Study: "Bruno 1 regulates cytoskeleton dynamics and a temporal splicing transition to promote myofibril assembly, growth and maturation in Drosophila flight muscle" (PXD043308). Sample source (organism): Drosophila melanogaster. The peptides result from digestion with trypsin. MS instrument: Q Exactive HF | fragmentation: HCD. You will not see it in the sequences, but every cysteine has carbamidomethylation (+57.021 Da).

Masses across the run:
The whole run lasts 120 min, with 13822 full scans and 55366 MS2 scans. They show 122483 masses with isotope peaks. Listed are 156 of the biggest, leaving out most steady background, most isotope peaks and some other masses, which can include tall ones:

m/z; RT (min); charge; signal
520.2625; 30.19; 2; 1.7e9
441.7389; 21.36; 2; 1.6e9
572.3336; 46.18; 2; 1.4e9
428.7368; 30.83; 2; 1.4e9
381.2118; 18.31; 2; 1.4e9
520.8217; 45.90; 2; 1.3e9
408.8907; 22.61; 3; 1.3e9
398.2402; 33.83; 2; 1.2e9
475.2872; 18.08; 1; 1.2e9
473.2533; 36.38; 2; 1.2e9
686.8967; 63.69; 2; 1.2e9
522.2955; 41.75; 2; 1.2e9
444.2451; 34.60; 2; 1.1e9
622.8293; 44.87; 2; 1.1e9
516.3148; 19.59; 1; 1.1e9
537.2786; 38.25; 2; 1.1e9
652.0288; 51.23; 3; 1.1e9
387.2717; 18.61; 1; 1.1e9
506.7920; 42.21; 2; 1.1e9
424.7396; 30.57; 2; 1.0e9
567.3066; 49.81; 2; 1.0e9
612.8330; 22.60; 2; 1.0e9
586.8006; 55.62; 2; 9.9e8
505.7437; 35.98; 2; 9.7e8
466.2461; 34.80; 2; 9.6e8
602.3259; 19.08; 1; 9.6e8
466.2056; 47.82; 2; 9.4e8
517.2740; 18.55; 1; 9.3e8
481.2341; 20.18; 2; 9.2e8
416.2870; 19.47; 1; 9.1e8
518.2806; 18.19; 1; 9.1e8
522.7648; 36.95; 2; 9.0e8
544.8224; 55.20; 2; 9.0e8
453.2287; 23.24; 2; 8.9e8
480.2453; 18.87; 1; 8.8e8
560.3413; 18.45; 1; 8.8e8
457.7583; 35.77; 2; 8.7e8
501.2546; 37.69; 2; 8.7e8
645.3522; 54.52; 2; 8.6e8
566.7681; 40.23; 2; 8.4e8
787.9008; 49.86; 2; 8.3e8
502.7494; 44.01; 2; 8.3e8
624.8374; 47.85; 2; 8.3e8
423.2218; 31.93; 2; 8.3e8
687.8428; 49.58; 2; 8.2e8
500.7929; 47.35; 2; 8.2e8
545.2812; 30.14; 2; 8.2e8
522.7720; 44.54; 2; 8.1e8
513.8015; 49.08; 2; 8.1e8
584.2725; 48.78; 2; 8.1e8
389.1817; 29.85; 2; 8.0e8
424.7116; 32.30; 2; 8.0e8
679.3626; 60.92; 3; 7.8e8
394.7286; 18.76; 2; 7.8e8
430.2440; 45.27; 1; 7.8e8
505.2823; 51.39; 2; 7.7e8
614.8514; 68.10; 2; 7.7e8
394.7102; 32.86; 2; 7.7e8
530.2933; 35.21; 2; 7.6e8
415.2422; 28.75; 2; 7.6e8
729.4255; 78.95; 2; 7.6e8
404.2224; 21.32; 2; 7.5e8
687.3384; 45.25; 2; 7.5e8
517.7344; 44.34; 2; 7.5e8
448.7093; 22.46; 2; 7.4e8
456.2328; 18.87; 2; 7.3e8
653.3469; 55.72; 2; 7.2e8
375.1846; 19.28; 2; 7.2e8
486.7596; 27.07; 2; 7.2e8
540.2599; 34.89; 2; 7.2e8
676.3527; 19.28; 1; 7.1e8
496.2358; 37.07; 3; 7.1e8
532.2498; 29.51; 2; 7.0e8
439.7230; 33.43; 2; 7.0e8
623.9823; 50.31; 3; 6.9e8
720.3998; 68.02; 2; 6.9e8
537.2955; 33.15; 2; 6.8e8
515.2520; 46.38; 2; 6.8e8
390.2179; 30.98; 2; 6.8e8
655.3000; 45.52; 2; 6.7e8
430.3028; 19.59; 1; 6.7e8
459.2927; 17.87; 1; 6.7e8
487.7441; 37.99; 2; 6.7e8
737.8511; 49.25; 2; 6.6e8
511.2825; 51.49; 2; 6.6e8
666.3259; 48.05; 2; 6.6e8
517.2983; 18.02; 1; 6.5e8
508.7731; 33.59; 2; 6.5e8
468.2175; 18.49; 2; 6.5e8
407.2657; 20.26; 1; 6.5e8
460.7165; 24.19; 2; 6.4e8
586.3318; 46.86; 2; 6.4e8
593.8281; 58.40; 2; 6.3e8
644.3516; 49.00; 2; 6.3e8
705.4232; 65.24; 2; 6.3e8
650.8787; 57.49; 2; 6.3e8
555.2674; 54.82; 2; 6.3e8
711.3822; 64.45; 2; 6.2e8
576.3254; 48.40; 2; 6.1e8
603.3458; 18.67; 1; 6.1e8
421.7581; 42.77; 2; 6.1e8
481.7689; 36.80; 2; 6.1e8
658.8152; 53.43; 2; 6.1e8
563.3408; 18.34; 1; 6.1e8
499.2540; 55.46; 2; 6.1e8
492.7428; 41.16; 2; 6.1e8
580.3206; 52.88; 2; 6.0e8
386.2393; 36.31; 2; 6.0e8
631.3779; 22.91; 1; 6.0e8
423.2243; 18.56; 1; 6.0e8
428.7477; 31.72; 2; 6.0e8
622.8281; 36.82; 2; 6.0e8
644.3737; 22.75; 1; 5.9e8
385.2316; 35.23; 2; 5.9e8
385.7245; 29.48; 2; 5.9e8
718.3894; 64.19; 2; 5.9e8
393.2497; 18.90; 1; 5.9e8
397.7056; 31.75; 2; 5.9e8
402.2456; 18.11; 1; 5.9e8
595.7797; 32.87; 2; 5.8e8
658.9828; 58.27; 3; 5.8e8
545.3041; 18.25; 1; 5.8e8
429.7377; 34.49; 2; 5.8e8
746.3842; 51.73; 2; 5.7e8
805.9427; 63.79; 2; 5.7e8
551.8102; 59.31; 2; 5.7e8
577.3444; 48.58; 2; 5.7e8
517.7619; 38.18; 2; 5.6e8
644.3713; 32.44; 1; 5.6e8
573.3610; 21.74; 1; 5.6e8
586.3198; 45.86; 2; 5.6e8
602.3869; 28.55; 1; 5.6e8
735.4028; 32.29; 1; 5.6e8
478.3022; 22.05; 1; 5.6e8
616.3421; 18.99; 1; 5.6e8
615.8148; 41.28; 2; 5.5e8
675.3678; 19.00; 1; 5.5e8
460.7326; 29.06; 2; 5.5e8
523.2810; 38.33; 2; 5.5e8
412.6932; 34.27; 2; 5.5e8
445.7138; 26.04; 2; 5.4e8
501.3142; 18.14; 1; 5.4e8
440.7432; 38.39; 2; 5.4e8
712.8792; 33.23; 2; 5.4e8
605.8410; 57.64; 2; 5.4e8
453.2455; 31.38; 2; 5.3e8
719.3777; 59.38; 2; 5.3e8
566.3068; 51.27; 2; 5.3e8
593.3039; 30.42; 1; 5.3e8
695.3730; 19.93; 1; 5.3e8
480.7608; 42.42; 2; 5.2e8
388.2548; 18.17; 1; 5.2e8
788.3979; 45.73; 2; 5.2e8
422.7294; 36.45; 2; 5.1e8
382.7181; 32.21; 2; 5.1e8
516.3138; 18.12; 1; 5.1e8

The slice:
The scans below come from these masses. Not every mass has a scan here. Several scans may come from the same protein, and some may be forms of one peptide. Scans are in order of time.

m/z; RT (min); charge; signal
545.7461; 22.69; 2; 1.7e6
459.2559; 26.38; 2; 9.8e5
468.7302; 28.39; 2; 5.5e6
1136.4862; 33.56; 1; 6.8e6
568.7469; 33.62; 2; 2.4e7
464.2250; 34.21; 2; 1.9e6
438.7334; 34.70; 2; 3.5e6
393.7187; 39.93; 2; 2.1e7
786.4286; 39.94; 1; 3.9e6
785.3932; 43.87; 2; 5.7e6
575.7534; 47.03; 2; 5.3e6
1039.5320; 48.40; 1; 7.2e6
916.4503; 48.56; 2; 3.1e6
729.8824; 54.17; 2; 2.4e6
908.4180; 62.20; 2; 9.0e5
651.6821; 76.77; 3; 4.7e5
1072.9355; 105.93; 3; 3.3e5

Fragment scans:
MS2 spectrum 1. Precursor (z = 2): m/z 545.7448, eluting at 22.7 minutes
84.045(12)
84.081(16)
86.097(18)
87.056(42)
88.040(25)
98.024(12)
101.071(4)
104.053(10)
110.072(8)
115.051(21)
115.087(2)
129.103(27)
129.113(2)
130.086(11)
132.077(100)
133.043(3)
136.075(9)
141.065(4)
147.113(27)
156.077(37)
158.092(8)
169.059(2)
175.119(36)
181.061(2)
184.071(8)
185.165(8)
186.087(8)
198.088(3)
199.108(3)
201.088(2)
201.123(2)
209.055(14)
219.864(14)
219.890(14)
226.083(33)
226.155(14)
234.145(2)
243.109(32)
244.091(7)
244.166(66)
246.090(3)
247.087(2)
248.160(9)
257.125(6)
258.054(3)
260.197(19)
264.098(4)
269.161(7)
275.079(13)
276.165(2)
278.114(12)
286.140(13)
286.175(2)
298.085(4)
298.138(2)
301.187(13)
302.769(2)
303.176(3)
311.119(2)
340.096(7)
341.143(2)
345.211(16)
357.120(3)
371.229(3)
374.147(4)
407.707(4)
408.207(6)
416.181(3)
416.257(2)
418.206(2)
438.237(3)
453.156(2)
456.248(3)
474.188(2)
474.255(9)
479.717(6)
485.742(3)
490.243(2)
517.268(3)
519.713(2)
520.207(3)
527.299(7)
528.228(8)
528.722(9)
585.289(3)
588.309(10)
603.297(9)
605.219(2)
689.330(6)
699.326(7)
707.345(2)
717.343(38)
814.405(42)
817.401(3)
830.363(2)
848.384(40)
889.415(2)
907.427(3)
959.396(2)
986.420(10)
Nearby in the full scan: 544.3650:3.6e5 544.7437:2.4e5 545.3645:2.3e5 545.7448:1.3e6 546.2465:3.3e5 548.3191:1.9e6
Suggested sequence: NQMNEETPK (99%)
From: Large ribosomal subunit protein uL10m (mRpL10, Q9VPL3)
Assignments:
imm E-18: 84.045
imm K-17: 84.081
a1: 87.056
imm Q: 101.071
imm M: 104.053
y1-18: 129.103
y1-17: 130.086
y1: 147.113
b2-17: 226.083
y2-18: 226.155
b2: 243.109
y2: 244.166
y3: 345.211
b3-17: 357.120
b3: 374.147
y7-17^2: 416.181
y4-18: 456.248
y4: 474.255
y8-18^2: 479.717
y5-18: 585.289
y5: 603.297
y6-18: 699.326
y6: 717.343
y7-18: 830.363
y7: 848.384

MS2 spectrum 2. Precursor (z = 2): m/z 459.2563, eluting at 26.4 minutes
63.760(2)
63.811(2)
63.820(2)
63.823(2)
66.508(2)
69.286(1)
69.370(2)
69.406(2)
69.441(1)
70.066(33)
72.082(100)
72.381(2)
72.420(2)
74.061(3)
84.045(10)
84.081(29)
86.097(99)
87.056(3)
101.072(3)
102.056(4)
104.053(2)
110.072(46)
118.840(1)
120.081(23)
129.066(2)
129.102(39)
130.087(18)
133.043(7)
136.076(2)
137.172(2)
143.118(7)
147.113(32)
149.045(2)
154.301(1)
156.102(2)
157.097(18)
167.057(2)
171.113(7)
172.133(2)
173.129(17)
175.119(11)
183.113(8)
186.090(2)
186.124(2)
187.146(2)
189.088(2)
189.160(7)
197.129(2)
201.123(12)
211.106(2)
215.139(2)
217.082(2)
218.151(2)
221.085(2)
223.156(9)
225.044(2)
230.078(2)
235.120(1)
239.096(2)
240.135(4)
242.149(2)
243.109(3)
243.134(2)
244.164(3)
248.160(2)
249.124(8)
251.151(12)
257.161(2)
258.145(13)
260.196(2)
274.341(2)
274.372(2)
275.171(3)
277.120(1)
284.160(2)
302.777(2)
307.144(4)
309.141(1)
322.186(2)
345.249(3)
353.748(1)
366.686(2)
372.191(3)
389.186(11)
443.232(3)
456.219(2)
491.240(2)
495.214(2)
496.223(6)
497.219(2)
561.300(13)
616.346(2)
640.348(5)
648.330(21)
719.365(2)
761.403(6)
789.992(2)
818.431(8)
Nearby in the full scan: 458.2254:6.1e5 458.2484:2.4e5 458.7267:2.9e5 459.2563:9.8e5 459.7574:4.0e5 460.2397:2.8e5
Suggested sequence: VGLSTANQK (99%)
From: FI07842p (CG31937-RA, B5RJP0)
Assignments:
imm V: 72.082
imm T: 74.061
imm Q-17: 84.045
imm K-17: 84.081
imm L/I: 86.097
imm N: 87.056
imm Q: 101.072
a2: 129.102
y1-17: 130.087
int. GL-28: 143.118
y1: 147.113
b2: 157.097
int. GL: 171.113
int. LS-28: 173.129
int. LS-18: 183.113
int. ST: 189.088
int. LS: 201.123
int. NQ: 243.109
y2-18: 257.161
y2-17: 258.145
y2: 275.171
y3-17: 372.191
y5: 561.300
y6: 648.330
y8: 818.431

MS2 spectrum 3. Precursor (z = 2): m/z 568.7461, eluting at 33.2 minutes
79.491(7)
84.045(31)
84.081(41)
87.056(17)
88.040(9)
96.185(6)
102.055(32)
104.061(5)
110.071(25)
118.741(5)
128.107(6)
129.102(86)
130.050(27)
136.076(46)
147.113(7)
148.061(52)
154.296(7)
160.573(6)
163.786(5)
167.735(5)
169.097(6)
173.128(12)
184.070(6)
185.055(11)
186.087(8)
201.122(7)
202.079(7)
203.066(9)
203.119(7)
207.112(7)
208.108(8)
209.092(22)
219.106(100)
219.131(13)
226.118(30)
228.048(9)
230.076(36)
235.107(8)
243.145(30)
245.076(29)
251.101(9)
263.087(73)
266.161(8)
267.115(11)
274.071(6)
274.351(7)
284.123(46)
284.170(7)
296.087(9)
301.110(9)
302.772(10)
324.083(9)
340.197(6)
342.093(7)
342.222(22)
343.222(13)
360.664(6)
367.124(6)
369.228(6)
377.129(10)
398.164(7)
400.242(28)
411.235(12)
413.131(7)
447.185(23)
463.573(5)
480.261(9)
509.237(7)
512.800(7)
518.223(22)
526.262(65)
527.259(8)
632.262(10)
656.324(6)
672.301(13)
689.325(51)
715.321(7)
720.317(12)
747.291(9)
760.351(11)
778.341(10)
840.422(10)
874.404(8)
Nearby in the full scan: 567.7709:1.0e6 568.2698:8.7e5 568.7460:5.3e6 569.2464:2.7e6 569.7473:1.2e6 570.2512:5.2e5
Suggested sequence: KNPADYANDE (99%)
From: Cytochrome b-c1 complex subunit 8 (UQCR-Q, Q9VVH5)
Assignments:
imm E-18: 84.045
imm K-17: 84.081
imm N: 87.056
imm D: 88.040
imm E: 102.055
y1-18: 130.050
imm Y: 136.076
y1: 148.061
b2-17: 226.118
b2: 243.145
y2-18: 245.076
y2: 263.087
int. PAD: 284.123
b3: 340.197
y3: 377.129
int. NPAD: 398.164
b4: 411.235
int. PADY: 447.185
b5-17: 509.237
int. PADYA: 518.223
b5: 526.262
int. PADYAN: 632.262
b6-17: 672.301
b6: 689.325
b8: 874.404

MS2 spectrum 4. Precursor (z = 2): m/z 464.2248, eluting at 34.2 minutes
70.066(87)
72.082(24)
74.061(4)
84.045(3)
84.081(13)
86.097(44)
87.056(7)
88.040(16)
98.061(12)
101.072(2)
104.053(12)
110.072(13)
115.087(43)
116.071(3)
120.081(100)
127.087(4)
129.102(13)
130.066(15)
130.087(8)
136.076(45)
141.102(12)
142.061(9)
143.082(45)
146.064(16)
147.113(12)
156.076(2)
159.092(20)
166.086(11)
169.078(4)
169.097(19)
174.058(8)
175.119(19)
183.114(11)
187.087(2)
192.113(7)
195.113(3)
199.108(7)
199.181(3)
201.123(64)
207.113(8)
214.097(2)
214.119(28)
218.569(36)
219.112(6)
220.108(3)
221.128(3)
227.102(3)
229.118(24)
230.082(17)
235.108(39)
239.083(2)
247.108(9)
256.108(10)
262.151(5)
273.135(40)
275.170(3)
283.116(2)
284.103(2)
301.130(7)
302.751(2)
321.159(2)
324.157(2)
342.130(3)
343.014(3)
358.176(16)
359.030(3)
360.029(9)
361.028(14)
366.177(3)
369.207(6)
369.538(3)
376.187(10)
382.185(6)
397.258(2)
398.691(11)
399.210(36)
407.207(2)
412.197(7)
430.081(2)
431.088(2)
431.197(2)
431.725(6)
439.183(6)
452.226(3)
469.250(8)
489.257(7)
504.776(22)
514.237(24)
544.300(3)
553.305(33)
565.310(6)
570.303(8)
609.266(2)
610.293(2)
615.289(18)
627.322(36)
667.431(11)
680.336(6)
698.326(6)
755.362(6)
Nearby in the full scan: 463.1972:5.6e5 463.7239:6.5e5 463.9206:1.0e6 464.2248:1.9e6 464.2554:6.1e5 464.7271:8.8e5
Suggested sequence: NWLDHSR (99%)
From: Large ribosomal subunit protein uL10m (mRpL10, Q9VPL3)
Assignments:
imm L/I: 86.097
a1: 87.056
imm D: 88.040
imm H: 110.072
imm W: 159.092
y1: 175.119
y2: 262.151
a2: 273.135
b2-17: 284.103
b2: 301.130
int. LDH: 366.177
y3-17: 382.185
y6-17^2: 398.691
y3: 399.210
y6^2: 407.207
y4: 514.237
y5-17: 610.293
y5: 627.322

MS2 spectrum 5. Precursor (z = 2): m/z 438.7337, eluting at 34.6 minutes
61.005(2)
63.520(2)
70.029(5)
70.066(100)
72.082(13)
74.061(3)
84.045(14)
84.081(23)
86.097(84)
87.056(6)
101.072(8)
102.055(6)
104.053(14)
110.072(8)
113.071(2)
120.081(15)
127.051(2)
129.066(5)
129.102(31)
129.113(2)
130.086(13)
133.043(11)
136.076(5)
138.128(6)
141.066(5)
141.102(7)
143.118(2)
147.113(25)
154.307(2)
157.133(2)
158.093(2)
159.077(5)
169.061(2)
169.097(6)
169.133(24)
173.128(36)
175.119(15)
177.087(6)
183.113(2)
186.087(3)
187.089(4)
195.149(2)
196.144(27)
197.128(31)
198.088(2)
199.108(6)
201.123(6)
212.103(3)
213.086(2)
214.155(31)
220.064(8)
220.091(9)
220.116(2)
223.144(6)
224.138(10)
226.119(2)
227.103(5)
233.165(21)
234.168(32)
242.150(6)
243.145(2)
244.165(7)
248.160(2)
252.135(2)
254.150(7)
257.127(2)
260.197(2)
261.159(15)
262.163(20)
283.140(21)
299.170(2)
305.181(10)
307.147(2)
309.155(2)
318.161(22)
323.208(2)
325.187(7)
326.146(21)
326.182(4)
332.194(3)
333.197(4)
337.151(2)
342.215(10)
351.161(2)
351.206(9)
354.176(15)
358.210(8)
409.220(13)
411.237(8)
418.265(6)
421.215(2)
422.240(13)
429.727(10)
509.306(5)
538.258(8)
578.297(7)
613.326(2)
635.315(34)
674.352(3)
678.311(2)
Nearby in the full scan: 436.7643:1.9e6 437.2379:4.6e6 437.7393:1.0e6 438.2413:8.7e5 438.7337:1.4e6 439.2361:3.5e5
Suggested sequence: QGLCLGTK (90%)
From: Late endosomal/lysosomal adaptor and MAPK and MTOR activator 5 (Lamtor5, O96824)
Assignments:
imm T: 74.061
imm Q-17: 84.045
imm K-17: 84.081
imm L/I: 86.097
a1: 101.072
y1-18: 129.102
y1-17: 130.086
imm C(cam): 133.043
y1: 147.113
a2: 158.093
b2-17: 169.061
b2: 186.087
y4-17^2: 201.123
y2: 248.160
b3: 299.170
y3: 305.181
y4: 418.265
precursor-18^2: 429.727
y5: 578.297
y6-17: 674.352

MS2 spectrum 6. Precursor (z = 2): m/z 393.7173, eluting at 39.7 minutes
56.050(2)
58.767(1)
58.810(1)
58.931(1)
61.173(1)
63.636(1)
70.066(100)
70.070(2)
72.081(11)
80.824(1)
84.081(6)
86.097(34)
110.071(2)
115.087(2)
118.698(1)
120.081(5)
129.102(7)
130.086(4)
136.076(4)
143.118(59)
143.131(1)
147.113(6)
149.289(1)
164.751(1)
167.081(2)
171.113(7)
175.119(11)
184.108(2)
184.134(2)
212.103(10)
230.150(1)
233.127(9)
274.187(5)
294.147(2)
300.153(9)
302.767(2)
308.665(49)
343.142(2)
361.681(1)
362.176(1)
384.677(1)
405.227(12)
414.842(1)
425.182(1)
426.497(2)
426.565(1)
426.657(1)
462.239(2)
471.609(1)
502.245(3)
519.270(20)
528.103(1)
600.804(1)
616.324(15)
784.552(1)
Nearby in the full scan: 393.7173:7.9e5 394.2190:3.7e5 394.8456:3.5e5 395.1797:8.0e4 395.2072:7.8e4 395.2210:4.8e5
Suggested sequence: GLPNMVR (98%)
From: Cytochrome b-c1 complex subunit 8 (UQCR-Q, Q9VVH5)
Assignments:
imm P: 70.066
imm V: 72.081
imm L/I: 86.097
a2: 143.118
b2: 171.113
y1: 175.119
int. PN-28: 184.108
int. PN: 212.103
y2: 274.187
y5-17^2: 300.153
y5^2: 308.665
int. PNM: 343.142
y3: 405.227
y4-17: 502.245
y4: 519.270
y5: 616.324

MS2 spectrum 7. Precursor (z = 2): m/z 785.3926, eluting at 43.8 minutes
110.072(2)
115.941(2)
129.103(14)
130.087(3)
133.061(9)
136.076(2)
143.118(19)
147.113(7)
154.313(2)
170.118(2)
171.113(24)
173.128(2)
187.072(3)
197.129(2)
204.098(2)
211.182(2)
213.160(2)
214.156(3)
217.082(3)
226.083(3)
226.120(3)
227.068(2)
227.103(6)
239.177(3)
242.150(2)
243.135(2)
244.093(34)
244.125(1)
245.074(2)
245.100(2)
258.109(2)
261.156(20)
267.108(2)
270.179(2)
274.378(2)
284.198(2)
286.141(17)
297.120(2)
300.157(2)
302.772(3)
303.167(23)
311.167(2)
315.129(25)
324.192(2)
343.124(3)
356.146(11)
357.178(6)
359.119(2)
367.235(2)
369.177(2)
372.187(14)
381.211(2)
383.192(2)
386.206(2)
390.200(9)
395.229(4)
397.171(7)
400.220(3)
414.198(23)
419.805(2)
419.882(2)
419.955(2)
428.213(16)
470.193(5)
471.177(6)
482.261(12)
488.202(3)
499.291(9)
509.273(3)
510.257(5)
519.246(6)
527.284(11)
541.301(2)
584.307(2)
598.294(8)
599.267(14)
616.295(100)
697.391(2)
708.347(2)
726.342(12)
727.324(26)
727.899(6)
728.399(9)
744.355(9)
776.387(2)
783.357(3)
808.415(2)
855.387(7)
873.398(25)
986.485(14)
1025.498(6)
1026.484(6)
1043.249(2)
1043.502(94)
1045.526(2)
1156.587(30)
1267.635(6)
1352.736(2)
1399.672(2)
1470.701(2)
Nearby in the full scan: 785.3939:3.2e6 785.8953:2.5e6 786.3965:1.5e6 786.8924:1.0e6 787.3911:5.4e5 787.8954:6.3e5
Suggested sequence: VADQLGLEQPEENK (99%)
From: LD43650p (Mtch, Q9V3Y4)
Assignments:
y1-18: 129.103
y1-17: 130.087
a2: 143.118
y1: 147.113
b2: 171.113
int. AD: 187.072
int. QL-28: 214.156
int. QP: 226.120
int. PE: 227.103
int. QL: 242.150
int. LE: 243.135
int. DQ: 244.093
int. EQ: 258.109
y2: 261.156
int. LGL: 284.198
b3: 286.141
int. GLE: 300.157
int. ADQ: 315.129
int. PEE: 356.146
int. DQL: 357.178
y3-18: 372.187
a4: 386.206
y3: 390.200
b4-17: 397.171
b4: 414.198
int. ADQL: 428.213
int. PEEN: 470.193
a5: 499.291
b5-18: 509.273
b5-17: 510.257
y4: 519.246
b5: 527.284
b6: 584.307
y5-17: 599.267
y5: 616.295
b7: 697.391
y6-18: 726.342
y6-17: 727.324
y6: 744.355
precursor-18^2: 776.387
b8-18: 808.415
y7-18: 855.387
y7: 873.398
y8: 986.485
y9-18: 1025.498
y9-17: 1026.484
y9: 1043.502
y10: 1156.587
y12: 1399.672
y13: 1470.701

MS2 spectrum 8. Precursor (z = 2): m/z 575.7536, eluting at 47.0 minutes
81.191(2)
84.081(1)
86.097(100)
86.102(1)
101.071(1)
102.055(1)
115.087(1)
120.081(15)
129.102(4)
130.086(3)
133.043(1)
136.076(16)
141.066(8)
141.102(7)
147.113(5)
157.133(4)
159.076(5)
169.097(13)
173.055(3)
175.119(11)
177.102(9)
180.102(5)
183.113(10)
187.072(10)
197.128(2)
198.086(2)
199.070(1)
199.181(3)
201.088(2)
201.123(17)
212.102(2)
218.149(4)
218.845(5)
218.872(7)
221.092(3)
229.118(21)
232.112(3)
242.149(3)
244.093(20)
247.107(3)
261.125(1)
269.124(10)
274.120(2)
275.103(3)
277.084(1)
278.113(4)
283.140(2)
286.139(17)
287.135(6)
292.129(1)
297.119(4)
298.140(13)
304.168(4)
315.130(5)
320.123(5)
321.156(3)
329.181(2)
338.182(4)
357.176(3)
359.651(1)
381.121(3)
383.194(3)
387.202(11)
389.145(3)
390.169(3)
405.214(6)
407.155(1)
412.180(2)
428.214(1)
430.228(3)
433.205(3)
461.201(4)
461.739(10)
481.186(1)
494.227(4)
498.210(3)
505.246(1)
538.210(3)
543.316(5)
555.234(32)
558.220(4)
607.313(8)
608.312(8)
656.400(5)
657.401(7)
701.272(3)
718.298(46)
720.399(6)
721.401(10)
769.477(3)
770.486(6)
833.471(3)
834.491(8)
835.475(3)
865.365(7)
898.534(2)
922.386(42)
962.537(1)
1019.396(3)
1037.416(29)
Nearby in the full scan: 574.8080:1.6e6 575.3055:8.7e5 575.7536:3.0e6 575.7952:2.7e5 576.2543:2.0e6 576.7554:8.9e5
Suggested sequence: IDGFYGCYR (99%)
From: LD43650p (Mtch, Q9V3Y4)
Assignments:
imm L/I: 86.097
imm F: 120.081
imm C(cam): 133.043
imm Y: 136.076
int. DG: 173.055
y1: 175.119
a2: 201.123
int. YG: 221.092
b2: 229.118
b3: 286.139
int. DGF: 320.123
y2-17: 321.156
y2: 338.182
y5^2: 359.651
int. YGC: 381.121
a4: 405.214
b4: 433.205
y3-17: 481.186
y3: 498.210
y4-17: 538.210
y4: 555.234
y5-17: 701.272
y5: 718.298
y6: 865.365
y7: 922.386
y8-18: 1019.396
y8: 1037.416
Looks chimeric with: ADGALLLM[Oxidation]EAK, 2+, precursor 574.31. Ions: y1 147.113, b2 187.072, y2 218.149, b3 244.093, b4 315.130, b5 428.214, y4 494.227, y5 607.313, y6 720.399

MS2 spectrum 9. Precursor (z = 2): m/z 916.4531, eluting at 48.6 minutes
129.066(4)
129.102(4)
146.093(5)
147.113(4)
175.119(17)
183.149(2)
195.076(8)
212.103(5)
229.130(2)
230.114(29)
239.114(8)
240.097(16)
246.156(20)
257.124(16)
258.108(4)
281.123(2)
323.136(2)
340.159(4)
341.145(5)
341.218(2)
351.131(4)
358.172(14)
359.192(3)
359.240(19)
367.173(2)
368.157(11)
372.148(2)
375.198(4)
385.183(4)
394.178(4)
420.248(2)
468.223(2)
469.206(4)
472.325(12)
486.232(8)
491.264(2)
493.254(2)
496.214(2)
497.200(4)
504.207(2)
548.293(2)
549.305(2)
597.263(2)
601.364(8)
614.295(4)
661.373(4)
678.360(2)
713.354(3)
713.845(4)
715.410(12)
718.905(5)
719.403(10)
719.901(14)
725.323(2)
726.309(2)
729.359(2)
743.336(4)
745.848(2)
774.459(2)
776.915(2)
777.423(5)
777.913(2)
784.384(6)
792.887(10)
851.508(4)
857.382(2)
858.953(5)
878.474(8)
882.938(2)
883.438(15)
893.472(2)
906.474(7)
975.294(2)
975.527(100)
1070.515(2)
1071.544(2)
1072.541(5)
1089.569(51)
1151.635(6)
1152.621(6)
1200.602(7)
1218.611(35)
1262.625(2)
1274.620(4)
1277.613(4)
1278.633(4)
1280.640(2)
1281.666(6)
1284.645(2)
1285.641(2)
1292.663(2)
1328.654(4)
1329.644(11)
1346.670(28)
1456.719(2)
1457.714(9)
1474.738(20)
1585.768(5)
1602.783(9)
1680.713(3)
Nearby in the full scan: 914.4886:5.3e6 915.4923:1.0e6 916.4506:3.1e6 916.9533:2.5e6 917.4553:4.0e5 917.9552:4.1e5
Suggested sequence: TQQQQENPYNEIIAR (99%)
From: Large ribosomal subunit protein uL10m (mRpL10, Q9VPL3)
Assignments:
y1: 175.119
b2-18: 212.103
y2-17: 229.130
b2: 230.114
int. QE-18: 240.097
y2: 246.156
int. QQ: 257.124
int. QE: 258.108
b3-18: 340.159
b3-17: 341.145
b3: 358.172
y3: 359.240
int. QQQ: 385.183
b4-18: 468.223
b4-17: 469.206
y4: 472.325
b4: 486.232
int. ENPY: 504.207
b5-17: 597.263
y5: 601.364
b5: 614.295
y6: 715.410
b6-18: 725.323
b6-17: 726.309
y12-17^2: 729.359
b6: 743.336
y13-18^2: 792.887
b7: 857.382
y7: 878.474
y8: 975.527
y9-17: 1072.541
y9: 1089.569
y10-18: 1200.602
y10: 1218.611
y11-18: 1328.654
y11-17: 1329.644
y11: 1346.670
y12-18: 1456.719
y12-17: 1457.714
y12: 1474.738
y13-17: 1585.768
y13: 1602.783

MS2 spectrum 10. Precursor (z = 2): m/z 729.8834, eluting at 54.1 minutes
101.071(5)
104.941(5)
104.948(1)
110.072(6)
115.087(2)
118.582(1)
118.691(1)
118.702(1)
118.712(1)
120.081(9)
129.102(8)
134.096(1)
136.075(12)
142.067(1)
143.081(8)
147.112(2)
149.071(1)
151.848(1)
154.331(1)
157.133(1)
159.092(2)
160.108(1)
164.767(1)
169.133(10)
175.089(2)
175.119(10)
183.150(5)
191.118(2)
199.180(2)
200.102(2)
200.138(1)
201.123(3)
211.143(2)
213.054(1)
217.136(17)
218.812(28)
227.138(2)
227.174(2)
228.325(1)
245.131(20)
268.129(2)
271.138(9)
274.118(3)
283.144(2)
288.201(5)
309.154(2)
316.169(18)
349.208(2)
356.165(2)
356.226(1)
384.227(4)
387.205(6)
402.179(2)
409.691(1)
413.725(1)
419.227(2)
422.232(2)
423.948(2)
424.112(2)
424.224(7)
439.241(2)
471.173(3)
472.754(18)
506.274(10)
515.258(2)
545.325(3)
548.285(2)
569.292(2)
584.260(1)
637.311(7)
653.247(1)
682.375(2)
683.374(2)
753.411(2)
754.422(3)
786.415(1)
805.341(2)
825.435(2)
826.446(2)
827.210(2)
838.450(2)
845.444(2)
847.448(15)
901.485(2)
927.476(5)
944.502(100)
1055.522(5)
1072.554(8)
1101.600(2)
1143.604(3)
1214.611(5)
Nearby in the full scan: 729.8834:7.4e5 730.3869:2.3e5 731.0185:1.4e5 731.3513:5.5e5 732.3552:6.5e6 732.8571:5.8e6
Suggested sequence: LMAAQPPIMPAYR (99%)
From: LD43650p (Mtch, Q9V3Y4)
Assignments:
imm Q: 101.071
int. AA-28: 115.087
imm Y: 136.075
int. AA: 143.081
y1: 175.119
int. PI-28: 183.150
int. AQ: 200.102
int. PI: 211.143
a2: 217.136
b2: 245.131
int. AAQ: 271.138
b3: 316.169
b4: 387.205
int. MAAQ: 402.179
y7^2: 424.224
y8^2: 472.754
y4: 506.274
b5: 515.258
y5: 637.311
y7: 847.448
y8-17: 927.476
y8: 944.502
y9-17: 1055.522
y9: 1072.554
y10: 1143.604

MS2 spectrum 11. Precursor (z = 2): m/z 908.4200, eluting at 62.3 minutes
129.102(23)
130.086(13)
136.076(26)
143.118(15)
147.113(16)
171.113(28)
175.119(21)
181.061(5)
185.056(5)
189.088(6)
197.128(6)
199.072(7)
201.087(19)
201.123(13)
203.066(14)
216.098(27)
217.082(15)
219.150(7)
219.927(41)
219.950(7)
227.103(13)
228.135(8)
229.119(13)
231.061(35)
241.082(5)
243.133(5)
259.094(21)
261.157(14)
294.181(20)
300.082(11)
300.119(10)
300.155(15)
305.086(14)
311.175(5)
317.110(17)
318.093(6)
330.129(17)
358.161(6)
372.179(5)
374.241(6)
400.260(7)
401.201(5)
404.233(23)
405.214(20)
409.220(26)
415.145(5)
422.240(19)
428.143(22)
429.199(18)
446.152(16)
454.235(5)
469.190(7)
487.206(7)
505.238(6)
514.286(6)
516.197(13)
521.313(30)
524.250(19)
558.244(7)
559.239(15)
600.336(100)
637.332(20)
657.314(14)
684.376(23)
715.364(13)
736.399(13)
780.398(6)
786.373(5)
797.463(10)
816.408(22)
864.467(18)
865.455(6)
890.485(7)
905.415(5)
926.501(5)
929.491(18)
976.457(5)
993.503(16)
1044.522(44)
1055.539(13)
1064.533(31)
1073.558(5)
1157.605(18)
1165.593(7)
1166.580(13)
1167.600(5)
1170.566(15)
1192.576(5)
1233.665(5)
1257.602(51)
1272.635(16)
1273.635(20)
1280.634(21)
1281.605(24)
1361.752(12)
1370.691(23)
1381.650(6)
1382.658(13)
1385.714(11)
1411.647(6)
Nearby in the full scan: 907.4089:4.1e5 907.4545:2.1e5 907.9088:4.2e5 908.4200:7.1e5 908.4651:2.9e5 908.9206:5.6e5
Suggested sequence: DDSQLSDEELYVQFK (99%)
From: LD43650p (Mtch, Q9V3Y4)
Assignments:
y1-18: 129.102
y1-17: 130.086
imm Y: 136.076
y1: 147.113
a2: 203.066
b2: 231.061
y2: 294.181
b3-18: 300.082
b3: 318.093
int. EEL: 372.179
y3-18: 404.233
y3-17: 405.214
y3: 422.240
b4-18: 428.143
b4: 446.152
int. DEEL: 487.206
y4: 521.313
b5: 559.239
y5: 684.376
y6: 797.463
y7: 926.501
y8: 1055.539
y9: 1170.566
y10: 1257.602
y11: 1370.691

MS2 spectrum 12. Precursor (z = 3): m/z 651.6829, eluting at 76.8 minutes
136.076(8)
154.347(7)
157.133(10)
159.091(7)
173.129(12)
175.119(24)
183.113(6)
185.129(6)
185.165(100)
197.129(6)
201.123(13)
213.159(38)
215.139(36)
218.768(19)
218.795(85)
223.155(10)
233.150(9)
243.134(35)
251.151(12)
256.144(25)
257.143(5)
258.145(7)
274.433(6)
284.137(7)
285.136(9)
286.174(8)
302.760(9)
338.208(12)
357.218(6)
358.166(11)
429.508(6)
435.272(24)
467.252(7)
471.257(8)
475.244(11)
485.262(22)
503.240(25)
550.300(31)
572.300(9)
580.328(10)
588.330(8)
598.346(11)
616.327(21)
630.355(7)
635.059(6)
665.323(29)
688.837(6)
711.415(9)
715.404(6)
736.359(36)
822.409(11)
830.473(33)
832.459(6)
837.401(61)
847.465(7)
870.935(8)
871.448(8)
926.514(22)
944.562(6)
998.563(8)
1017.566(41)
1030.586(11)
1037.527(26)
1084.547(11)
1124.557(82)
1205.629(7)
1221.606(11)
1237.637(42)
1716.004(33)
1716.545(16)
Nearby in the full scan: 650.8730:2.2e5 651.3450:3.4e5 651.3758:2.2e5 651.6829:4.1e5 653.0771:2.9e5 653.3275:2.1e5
Suggested sequence: LVAFFHLSSITADDIFR with an M+1 precursor (99%)
From: Large ribosomal subunit protein uL10m (mRpL10, Q9VPL3)
Assignments:
y1: 175.119
a2: 185.165
b2: 213.159
int. ITA: 286.174
y3: 435.272
int. AFFH: 503.240
y4: 550.300
y5: 665.323
y6: 736.359
y7: 837.401
y9: 1037.527
y10: 1124.557
y11: 1237.637

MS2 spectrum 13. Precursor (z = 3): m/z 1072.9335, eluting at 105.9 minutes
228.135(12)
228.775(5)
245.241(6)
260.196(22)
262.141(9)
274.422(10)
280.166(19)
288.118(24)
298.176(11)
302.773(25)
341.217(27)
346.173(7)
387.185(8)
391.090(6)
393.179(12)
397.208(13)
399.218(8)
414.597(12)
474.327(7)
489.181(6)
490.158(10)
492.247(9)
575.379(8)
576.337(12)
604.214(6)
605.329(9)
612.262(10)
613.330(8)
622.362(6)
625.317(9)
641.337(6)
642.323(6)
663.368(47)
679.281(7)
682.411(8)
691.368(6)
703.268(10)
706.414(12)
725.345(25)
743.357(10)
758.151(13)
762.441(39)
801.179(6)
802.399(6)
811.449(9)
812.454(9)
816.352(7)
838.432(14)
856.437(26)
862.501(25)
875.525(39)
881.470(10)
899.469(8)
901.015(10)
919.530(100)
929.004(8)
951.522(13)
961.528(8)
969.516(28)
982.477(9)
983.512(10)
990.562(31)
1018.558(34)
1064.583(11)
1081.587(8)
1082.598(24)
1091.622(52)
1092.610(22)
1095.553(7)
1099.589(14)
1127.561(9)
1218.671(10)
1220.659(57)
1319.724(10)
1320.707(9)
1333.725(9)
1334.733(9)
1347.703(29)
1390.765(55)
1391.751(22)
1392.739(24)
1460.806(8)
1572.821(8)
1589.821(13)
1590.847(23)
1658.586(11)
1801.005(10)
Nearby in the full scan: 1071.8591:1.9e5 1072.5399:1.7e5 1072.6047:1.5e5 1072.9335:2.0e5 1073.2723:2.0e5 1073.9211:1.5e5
Suggested sequence: unassigned

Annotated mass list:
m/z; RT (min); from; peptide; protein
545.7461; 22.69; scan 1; NQMNEETPK; mRpL10
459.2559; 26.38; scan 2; VGLSTANQK; FI07842p (B5RJP0)
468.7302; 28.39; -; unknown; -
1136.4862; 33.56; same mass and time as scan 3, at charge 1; KNPADYANDE; UQCR-Q
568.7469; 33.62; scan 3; KNPADYANDE; UQCR-Q
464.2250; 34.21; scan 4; NWLDHSR; mRpL10
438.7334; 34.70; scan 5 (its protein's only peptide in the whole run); QGLCLGTK; Lamtor5 (rests on one peptide)
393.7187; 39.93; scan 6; GLPNMVR; UQCR-Q
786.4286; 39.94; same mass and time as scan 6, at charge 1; GLPNMVR; UQCR-Q
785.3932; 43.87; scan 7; VADQLGLEQPEENK; Mtch
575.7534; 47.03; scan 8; IDGFYGCYR; Mtch
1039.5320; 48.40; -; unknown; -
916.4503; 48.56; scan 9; TQQQQENPYNEIIAR; mRpL10
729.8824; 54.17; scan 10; LMAAQPPIMPAYR; Mtch
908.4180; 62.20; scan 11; DDSQLSDEELYVQFK; Mtch
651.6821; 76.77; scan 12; LVAFFHLSSITADDIFR with an M+1 precursor; mRpL10
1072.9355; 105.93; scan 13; unknown; -

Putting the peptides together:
- Scans 1, 4, 9 and 12: 4 peptides of Large ribosomal subunit protein uL10m (mRpL10, Q9VPL3). These scans cover residues 68-82, 86-109 and 238-246 of its 248 residues.
- Scans 3 and 6: 2 peptides of Cytochrome b-c1 complex subunit 8 (UQCR-Q, Q9VVH5). These scans cover residues 41-47 and 80-89 of its 89 residues.
- Scans 7, 8, 10 and 11: 4 peptides of LD43650p (Mtch, Q9V3Y4). These scans cover residues 77-85, 104-132 and 257-269 of its 316 residues.